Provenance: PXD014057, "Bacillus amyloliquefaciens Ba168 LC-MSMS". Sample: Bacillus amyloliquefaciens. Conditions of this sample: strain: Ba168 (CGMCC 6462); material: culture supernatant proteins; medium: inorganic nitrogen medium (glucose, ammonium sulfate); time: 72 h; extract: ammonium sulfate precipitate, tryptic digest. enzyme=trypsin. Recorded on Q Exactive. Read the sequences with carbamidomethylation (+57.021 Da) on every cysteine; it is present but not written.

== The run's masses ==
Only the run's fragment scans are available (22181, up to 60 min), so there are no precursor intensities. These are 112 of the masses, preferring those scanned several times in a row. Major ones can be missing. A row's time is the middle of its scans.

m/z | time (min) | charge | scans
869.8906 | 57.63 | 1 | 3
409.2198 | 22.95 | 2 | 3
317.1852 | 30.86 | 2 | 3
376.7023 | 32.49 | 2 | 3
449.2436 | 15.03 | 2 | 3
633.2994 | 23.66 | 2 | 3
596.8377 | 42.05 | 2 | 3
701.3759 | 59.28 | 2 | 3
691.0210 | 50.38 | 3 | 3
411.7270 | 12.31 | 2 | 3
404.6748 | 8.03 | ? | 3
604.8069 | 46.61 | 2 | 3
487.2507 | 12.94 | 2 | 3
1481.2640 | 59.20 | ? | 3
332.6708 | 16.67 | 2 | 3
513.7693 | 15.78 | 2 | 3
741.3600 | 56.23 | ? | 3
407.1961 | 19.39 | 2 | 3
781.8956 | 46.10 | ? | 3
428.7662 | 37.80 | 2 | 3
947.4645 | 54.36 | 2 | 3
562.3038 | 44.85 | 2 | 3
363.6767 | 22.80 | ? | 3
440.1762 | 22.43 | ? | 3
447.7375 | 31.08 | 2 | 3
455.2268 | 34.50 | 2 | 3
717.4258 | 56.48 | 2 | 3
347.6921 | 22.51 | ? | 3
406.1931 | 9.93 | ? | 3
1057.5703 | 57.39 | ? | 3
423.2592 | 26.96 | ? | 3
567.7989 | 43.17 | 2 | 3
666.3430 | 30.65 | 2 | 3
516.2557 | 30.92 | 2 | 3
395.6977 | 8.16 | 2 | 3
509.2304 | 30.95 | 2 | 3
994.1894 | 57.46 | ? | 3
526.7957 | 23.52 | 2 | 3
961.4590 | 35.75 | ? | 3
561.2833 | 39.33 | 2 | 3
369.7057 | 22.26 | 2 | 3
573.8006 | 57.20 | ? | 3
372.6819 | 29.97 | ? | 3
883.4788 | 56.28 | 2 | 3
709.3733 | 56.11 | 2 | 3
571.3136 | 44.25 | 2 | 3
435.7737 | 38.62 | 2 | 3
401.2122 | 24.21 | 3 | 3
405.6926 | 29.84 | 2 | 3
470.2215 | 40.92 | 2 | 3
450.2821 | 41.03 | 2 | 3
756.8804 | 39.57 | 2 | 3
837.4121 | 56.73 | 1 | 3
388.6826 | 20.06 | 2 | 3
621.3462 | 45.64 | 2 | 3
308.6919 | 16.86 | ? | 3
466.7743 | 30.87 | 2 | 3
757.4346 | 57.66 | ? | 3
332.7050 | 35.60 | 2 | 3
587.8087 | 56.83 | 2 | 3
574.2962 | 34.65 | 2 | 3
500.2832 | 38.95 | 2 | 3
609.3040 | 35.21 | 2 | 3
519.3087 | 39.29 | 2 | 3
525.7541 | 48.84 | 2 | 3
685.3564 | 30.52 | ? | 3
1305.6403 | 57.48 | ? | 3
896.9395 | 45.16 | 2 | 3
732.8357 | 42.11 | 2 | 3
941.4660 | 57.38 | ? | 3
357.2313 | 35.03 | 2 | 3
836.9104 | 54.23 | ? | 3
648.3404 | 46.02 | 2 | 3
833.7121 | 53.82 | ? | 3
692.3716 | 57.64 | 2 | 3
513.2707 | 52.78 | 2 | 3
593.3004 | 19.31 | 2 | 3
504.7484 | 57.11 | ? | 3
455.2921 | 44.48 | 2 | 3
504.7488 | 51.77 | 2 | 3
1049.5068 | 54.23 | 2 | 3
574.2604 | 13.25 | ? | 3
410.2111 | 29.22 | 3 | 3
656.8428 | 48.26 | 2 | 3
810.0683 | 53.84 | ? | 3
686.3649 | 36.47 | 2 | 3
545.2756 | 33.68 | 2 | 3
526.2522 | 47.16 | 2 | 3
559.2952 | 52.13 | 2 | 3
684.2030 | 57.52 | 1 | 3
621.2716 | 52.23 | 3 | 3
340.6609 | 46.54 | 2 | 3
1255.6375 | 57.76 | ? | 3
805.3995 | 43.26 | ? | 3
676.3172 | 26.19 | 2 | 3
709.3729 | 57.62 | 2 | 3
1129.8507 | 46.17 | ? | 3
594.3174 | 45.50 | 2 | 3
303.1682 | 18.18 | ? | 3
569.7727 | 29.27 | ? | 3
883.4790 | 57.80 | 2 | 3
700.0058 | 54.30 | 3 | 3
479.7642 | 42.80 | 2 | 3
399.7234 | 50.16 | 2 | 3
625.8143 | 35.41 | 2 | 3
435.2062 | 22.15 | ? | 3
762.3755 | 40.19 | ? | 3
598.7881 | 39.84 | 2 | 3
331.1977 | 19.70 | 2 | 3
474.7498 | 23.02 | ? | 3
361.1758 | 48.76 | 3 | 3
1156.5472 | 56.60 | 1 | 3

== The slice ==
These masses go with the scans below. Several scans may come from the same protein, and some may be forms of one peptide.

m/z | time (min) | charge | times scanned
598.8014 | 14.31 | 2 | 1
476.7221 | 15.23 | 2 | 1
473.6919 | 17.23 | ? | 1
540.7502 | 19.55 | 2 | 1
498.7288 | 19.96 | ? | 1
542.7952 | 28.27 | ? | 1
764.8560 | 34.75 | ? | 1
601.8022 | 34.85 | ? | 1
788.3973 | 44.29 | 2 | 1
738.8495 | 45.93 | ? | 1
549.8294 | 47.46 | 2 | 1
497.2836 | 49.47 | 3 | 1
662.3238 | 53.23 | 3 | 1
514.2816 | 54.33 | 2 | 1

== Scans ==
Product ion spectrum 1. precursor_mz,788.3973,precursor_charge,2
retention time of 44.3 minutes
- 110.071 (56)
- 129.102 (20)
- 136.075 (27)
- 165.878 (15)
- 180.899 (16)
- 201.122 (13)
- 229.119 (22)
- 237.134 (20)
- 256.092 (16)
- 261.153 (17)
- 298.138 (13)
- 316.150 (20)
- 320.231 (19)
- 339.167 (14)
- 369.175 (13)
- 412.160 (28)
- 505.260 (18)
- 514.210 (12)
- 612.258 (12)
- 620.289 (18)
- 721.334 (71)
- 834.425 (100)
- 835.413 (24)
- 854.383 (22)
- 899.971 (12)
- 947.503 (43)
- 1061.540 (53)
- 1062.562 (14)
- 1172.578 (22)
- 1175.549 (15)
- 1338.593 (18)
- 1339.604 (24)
Candidate: IDSAQNILTDEQTK
Match confidence: high, 99%
Peak identities: 129.102: y1-H2O; 201.122: a2; 229.119: b2; 298.138: b3-H2O; 316.150: b3; 369.175: b4-H2O; 505.260: y4; 612.258: b6-NH3; 620.289: y5; 721.334: y6; 834.425: y7; 947.503: y8; 1061.540: y9; 1172.578: y10-NH3

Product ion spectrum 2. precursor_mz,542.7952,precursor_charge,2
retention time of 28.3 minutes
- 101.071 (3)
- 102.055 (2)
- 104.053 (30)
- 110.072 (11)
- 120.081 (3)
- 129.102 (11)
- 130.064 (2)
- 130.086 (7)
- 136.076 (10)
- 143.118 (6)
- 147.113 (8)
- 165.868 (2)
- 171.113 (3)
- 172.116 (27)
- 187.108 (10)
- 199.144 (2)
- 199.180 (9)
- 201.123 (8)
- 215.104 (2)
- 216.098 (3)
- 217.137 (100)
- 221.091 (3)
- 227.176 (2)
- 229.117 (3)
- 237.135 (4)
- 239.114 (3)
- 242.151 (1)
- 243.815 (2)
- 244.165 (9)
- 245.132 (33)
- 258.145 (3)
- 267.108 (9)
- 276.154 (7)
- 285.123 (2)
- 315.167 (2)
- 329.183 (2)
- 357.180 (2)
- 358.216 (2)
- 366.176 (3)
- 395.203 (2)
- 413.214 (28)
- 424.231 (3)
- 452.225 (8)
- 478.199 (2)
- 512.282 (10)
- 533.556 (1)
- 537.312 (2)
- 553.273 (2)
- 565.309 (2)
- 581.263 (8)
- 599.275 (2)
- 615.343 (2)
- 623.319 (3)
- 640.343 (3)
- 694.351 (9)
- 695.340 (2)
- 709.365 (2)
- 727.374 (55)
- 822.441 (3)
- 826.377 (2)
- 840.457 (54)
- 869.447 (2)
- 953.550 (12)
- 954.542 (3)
Candidate: MLISQVHEK
Match confidence: high, 99%
Peak identities: 101.071: immonium Q; 102.055: immonium E; 104.053: immonium M; 110.072: immonium H; 129.102: y1-H2O; 130.086: y1-NH3; 147.113: y1; 199.180: internal LI-CO; 201.123: internal IS; 216.098: internal SQ; 217.137: a2; 227.176: internal LI; 237.135: internal VH; 239.114: internal HE-CO; 245.132: b2; 258.145: y2-H2O; 267.108: internal HE; 276.154: y2; 315.167: internal SQV; 329.183: internal ISQ; 358.216: b3; 366.176: internal VHE; 395.203: y3-H2O; 413.214: y3; 452.225: internal SQVH; 512.282: y4; 623.319: y5-NH3; 640.343: y5; 709.365: y6-H2O; 727.374: y6; 822.441: y7-H2O; 840.457: y7

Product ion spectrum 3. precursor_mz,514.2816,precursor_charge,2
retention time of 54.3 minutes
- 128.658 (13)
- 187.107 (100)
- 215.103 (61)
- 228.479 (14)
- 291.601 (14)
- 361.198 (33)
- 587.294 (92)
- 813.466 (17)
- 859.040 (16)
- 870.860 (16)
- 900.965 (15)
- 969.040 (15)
Candidate: DVIIPEWR
Match confidence: fairly high, 90%
Peak identities: 187.107: a2; 215.103: b2; 361.198: y2; 587.294: y4; 813.466: y6

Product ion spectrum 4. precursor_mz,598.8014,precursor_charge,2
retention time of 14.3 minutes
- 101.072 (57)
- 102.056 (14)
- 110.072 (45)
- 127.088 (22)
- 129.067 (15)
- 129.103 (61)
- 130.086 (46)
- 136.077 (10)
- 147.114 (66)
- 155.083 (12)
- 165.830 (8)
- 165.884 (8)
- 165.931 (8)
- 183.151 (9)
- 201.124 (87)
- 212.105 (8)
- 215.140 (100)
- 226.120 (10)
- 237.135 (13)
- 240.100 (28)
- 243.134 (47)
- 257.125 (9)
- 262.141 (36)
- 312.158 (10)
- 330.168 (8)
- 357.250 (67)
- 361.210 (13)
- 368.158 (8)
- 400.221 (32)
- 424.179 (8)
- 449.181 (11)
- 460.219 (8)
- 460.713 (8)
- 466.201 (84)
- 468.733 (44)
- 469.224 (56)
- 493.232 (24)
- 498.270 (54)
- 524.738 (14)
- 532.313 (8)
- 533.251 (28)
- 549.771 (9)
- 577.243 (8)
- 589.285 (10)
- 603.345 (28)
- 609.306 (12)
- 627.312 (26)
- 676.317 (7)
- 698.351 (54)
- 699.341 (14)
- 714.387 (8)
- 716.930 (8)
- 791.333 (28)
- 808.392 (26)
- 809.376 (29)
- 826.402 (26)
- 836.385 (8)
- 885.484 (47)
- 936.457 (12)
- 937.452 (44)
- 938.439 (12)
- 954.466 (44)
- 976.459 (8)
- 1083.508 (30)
Candidate: IEQQAEHVDK
Match confidence: high, 99%
Peak identities: 101.072: immonium Q; 102.056: immonium E; 110.072: immonium H; 129.103: y1-H2O; 130.086: y1-NH3; 147.114: y1; 215.140: a2; 237.135: internal HV; 243.134: b2; 257.125: internal QQ; 262.141: y2; 361.210: y3; 468.733: y8-H2O++; 469.224: y8-NH3++; 498.270: y4; 533.251: y9-H2O++; 609.306: y5-H2O; 627.312: y5; 698.351: y6; 699.341: b6; 808.392: y7-H2O; 809.376: y7-NH3; 826.402: y7; 836.385: b7; 936.457: y8-H2O; 937.452: y8-NH3; 954.466: y8; 1083.508: y9

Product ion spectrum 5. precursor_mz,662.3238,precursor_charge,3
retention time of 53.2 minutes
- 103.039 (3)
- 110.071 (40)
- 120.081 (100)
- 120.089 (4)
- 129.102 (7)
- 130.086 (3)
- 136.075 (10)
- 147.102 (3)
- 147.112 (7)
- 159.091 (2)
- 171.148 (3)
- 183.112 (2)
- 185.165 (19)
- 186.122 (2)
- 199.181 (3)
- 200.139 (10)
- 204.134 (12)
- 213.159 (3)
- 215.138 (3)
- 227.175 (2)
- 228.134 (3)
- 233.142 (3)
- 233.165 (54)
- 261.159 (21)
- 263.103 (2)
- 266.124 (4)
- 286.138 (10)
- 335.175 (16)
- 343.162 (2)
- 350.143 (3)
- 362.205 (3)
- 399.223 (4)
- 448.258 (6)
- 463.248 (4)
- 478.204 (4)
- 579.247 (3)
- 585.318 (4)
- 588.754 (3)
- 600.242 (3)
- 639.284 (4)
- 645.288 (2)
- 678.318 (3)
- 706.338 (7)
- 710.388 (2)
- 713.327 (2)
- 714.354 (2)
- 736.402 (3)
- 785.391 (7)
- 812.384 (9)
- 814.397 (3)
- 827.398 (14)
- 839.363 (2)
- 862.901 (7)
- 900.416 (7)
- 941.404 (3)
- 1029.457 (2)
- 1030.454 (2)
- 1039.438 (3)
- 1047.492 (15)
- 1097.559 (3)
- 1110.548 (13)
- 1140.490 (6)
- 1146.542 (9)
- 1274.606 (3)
Candidate: FLTPDHQVFDAEHLMGK
Match confidence: high, 99%
Peak identities: 110.071: immonium H; 120.081: immonium F; 129.102: y1-H2O; 130.086: y1-NH3; 147.112: y1; 186.122: y2-H2O; 200.139: internal QV-CO; 204.134: y2; 215.138: internal LT; 228.134: internal QV; 233.165: a2; 261.159: b2; 263.103: internal FD; 266.124: internal HQ; 335.175: y3; 350.143: internal PDH; 362.205: b3; 448.258: y4; 478.204: internal PDHQ; 585.318: y5; 706.338: y12++; 714.354: y6; 785.391: y7; 812.384: y14++; 862.901: y15++; 900.416: y8; 1030.454: y9-NH3; 1047.492: y9; 1146.542: y10; 1274.606: y11

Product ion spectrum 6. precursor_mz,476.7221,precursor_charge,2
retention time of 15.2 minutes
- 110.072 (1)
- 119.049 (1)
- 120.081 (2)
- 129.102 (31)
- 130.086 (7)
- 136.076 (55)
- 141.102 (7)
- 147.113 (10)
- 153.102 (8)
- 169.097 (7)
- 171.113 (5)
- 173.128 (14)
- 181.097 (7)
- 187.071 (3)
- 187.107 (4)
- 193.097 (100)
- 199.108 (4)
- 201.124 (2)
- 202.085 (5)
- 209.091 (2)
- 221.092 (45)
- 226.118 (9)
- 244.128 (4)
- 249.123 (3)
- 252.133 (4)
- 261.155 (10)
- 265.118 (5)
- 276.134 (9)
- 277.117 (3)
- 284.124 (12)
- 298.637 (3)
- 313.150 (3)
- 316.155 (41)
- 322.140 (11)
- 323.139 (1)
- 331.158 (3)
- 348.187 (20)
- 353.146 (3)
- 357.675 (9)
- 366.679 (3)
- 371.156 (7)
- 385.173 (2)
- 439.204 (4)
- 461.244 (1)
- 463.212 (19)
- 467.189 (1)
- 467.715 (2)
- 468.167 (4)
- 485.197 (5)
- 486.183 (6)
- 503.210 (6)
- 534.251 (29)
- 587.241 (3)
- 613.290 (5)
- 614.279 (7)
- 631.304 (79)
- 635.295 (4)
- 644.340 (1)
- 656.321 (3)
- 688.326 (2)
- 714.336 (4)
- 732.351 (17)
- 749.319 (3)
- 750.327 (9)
Candidate: GYTPADSNK
Match confidence: high, 99%
Peak identities: 129.102: y1-H2O; 130.086: y1-NH3; 136.076: immonium Y; 141.102: internal PA-CO; 147.113: y1; 169.097: internal PA; 171.113: internal TP-CO; 181.097: internal TP-H2O; 187.071: internal AD; 193.097: a2; 199.108: internal TP; 221.092: b2; 244.128: y2-NH3; 261.155: y2; 265.118: internal YT; 284.124: internal PAD; 316.155: y6++; 322.140: b3; 331.158: y3-NH3; 348.187: y3; 357.675: y7-H2O++; 366.679: y7++; 371.156: internal PADS; 385.173: internal TPAD; 439.204: y8-H2O++; 463.212: y4; 467.715: parent-H2O++; 485.197: internal PADSN; 534.251: y5; 587.241: b6-H2O; 613.290: y6-H2O; 614.279: y6-NH3; 631.304: y6; 714.336: y7-H2O; 732.351: y7

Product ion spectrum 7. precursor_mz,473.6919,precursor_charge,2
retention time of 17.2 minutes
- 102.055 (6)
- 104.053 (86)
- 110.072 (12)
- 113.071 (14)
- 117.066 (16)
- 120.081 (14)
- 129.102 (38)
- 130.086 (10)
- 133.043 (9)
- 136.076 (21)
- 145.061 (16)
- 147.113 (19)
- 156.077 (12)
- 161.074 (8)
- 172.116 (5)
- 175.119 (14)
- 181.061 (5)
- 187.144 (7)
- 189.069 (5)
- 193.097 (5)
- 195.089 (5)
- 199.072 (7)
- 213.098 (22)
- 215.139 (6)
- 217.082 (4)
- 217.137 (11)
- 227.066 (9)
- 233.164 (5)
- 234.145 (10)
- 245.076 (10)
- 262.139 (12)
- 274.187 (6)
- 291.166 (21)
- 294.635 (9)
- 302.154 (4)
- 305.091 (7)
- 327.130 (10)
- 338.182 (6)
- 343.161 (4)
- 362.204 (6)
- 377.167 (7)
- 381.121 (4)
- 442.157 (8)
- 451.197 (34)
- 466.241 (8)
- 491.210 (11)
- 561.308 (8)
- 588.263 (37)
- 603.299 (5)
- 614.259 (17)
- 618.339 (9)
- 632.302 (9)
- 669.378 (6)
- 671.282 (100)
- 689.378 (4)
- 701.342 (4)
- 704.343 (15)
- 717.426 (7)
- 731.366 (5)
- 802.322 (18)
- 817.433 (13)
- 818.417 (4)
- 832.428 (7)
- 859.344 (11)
Candidate: SGMGYCGSK
Match confidence: high, 99%
Peak identities: 104.053: immonium M; 117.066: a2; 129.102: y1-H2O; 130.086: y1-NH3; 133.043: immonium C(cam); 136.076: immonium Y; 145.061: b2; 147.113: y1; 161.074: internal GM-CO; 189.069: internal GM; 234.145: y2; 291.166: y3; 305.091: internal CGS; 381.121: internal GYC; 451.197: y4; 614.259: y5; 671.282: y6; 802.322: y7; 859.344: y8
Probable co-eluting peptide: EDLPNDDK/2 at m/z 473.21, with 245.076: b2; 262.139: y2; 377.167: y3; 491.210: y4; 588.263: y5; 701.342: y6

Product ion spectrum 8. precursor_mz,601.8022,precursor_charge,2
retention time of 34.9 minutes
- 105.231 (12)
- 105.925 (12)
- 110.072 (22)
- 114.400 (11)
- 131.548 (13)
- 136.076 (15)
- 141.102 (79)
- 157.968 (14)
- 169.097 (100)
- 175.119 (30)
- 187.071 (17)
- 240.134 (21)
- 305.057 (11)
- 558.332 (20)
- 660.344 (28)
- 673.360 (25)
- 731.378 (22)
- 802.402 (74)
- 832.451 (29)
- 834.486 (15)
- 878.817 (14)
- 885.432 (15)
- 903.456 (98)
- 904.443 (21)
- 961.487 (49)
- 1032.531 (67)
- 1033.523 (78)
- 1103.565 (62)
Candidate: ADITEDNGIVR
Match confidence: high, 99%
Peak identities: 175.119: y1; 187.071: b2; 558.332: y5; 673.360: y6; 802.402: y7; 885.432: y8-H2O; 903.456: y8

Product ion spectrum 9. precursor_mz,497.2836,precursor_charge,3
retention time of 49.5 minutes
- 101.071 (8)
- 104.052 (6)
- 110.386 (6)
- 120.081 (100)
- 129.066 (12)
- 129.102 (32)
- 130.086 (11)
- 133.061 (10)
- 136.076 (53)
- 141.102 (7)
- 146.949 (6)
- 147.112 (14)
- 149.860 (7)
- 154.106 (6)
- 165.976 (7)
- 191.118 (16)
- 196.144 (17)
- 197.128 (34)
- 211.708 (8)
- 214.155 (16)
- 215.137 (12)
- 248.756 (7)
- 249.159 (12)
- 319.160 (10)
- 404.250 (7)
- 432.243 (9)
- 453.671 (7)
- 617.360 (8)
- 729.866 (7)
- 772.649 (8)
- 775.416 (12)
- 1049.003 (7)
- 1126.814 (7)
Candidate: unassigned

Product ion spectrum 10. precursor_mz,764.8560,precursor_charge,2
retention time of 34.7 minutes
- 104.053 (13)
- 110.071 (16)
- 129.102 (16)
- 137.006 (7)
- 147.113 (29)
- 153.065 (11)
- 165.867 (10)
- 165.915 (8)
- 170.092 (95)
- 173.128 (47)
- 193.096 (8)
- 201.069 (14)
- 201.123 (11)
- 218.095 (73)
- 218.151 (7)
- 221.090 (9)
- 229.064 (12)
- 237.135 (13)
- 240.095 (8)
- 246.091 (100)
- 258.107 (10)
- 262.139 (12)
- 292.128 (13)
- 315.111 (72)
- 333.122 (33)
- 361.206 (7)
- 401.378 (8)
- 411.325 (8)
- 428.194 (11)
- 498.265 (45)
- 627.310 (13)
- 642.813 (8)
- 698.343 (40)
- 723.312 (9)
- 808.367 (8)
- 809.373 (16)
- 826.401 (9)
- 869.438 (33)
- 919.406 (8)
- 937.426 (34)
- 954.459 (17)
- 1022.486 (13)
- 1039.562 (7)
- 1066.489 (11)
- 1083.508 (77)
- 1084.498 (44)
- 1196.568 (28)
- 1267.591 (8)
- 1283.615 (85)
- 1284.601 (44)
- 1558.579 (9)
Compared with scan 4, this peptide measures about 332.11 Da heavier. The peaks in common include scan 4's y2, y3, y4, y5, y6, y7, y8 and y9.
Candidate: NMSIEQQAEHVDK
Match confidence: high, 99%
Peak identities: 104.053: immonium M; 110.071: immonium H; 129.102: y1-H2O; 147.113: y1; 173.128: internal SI-CO; 201.123: internal SI; 218.095: a2; 229.064: b2-NH3; 237.135: internal HV; 240.095: internal EQ-H2O; 246.091: b2; 258.107: internal EQ; 262.139: y2; 315.111: b3-H2O; 333.122: b3; 361.206: y3; 428.194: b4-H2O; 498.265: y4; 627.310: y5; 698.343: y6; 809.373: y7-NH3; 826.401: y7; 937.426: y8-NH3; 954.459: y8; 1066.489: y9-NH3; 1083.508: y9; 1196.568: y10; 1283.615: y11

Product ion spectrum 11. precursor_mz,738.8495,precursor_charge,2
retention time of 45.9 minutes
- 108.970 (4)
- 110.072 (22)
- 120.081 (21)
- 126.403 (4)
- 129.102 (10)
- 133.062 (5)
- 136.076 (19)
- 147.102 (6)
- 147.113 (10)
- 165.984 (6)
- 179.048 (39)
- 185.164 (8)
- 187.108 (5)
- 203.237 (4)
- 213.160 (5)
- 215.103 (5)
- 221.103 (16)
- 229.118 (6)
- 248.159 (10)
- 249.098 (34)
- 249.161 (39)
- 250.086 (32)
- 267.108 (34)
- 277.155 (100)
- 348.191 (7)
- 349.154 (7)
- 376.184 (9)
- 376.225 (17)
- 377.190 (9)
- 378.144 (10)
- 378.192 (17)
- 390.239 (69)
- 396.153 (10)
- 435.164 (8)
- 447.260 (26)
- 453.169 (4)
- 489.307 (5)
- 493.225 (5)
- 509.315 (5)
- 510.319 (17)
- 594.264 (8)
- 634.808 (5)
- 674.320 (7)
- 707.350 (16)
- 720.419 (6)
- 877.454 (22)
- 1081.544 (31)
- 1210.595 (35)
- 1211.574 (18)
Candidate: EHEGFGIITASCR
Match confidence: high, 99%
Peak identities: 110.072: immonium H; 120.081: immonium F; 249.098: b2-H2O; 267.108: b2; 378.144: b3-H2O; 396.153: b3; 435.164: b4-H2O; 453.169: b4; 493.225: y4; 594.264: y5; 674.320: y12++; 707.350: y6; 877.454: y8; 1081.544: y10; 1210.595: y11

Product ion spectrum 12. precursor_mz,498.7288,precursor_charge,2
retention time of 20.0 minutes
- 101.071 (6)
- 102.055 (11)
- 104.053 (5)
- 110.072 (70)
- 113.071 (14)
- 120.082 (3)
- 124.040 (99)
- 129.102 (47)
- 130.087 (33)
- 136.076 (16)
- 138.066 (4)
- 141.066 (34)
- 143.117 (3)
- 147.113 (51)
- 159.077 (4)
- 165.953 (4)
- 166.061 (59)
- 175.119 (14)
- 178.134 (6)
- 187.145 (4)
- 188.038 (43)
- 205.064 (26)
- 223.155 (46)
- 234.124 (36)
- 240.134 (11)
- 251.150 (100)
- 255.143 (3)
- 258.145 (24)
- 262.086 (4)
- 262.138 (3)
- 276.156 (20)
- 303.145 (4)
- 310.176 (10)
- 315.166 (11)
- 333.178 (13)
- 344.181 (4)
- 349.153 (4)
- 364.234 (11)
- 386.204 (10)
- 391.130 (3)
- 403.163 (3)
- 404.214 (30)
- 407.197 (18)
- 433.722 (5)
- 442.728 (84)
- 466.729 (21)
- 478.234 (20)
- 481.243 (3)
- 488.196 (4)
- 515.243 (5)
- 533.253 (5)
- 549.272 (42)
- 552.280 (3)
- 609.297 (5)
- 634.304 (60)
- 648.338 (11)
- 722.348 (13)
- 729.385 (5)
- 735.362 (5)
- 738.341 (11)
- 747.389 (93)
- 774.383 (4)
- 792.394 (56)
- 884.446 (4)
Candidate: GM(ox)GSVAAMEK
Match confidence: high, 99%
Peak identities: 102.055: immonium E; 104.053: immonium M; 129.102: y1-H2O; 130.087: y1-NH3; 141.066: b2-CH4SO; 147.113: y1; 205.064: b2; 258.145: y2-H2O; 262.086: b3; 276.156: y2; 315.166: internal GSVA; 403.163: internal AAME; 407.197: y3; 466.729: parent-CH4SO++; 478.234: y4; 549.272: y5; 648.338: y6; 774.383: y8-H2O; 792.394: y8

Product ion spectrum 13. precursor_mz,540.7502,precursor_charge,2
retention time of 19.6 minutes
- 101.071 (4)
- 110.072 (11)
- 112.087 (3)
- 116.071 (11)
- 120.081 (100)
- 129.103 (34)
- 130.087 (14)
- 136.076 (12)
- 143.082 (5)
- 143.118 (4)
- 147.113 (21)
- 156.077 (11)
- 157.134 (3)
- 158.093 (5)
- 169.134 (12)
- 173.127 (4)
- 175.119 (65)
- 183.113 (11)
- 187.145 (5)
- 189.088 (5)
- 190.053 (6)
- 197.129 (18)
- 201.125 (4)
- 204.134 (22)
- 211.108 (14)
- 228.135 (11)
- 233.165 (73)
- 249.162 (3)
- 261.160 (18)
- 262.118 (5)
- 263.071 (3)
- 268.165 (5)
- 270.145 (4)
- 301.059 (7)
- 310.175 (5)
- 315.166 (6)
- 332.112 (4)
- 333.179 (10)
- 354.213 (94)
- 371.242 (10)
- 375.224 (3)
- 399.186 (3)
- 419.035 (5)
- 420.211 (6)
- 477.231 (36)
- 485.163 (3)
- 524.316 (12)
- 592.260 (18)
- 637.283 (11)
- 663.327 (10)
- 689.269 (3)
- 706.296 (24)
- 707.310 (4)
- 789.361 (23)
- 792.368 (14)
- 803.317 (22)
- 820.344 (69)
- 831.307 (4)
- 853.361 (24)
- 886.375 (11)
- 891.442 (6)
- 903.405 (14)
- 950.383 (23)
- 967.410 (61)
Candidate: IFNNDGSEGK
Match confidence: high, 99%
Peak identities: 120.081: immonium F; 129.103: y1-H2O; 130.087: y1-NH3; 147.113: y1; 204.134: y2; 233.165: a2; 261.160: b2; 262.118: internal FN; 315.166: y3-H2O; 333.179: y3; 420.211: y4; 477.231: y5; 592.260: y6; 689.269: y7-NH3; 706.296: y7; 803.317: y8-NH3; 820.344: y8; 950.383: y9-NH3; 967.410: y9

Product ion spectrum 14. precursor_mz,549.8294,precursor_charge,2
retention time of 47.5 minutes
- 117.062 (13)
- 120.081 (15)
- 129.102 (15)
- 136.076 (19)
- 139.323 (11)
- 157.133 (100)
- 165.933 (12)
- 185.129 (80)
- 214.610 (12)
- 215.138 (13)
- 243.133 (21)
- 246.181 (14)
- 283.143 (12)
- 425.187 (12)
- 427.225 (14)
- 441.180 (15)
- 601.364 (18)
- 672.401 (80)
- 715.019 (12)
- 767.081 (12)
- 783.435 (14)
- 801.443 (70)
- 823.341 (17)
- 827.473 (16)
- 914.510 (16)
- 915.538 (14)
Candidate: ALIEAGANIVK
Match confidence: high, 99%
Peak identities: 129.102: y1-H2O; 157.133: a2; 185.129: b2; 215.138: internal IE-CO; 243.133: internal IE; 246.181: y2; 601.364: y6; 672.401: y7; 783.435: y8-H2O; 801.443: y8

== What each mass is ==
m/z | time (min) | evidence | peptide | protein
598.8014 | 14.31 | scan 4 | IEQQAEHVDK | guaB
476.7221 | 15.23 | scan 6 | GYTPADSNK | rpoA
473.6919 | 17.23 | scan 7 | SGMGYCGSK | guaB
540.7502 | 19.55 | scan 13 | IFNNDGSEGK | dapF
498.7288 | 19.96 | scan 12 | GM(ox)GSVAAMEK | guaB
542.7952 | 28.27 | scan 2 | MLISQVHEK | NAD(P)H-dependent oxidoreductase (A0AAP3YID4)
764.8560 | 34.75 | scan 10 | NMSIEQQAEHVDK | guaB
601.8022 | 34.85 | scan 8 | ADITEDNGIVR | dapF
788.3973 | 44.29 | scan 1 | IDSAQNILTDEQTK | NAD(P)H-dependent oxidoreductase (A0AAP3YID4)
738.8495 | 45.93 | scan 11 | EHEGFGIITASCR | Ribosomal protein acetyltransferase (A0AAP7T9Y7)
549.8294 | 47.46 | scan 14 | ALIEAGANIVK | guaB
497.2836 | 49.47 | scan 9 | unlabelled | -
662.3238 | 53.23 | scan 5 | FLTPDHQVFDAEHLMGK | guaB
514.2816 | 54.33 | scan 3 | DVIIPEWR | Ribosomal protein acetyltransferase (A0AAP7T9Y7)

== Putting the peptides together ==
- Scans 1 and 2: 2 peptides of NAD(P)H-dependent oxidoreductase (PV946_18485, A0AAP3YID4). These scans cover residues 143-165 of its 188 residues.
- Scans 3 and 11: 2 peptides of Ribosomal protein acetyltransferase (BKP66_16055, A0AAP7T9Y7). These scans cover residues 52-59 and 103-115 of its 207 residues.
- Scans 4, 5, 7, 10, 12 and 14: 6 peptides of Inosine-5'-monophosphate dehydrogenase (guaB, D1MF29). These scans cover residues 75-87, 101-117, 289-299, 390-399 and 441-449 of its 488 residues.
- Scans 8 and 13: 2 peptides of Diaminopimelate epimerase (dapF, A0AAP3YHS7). These scans cover residues 65-74 and 109-119 of its 284 residues.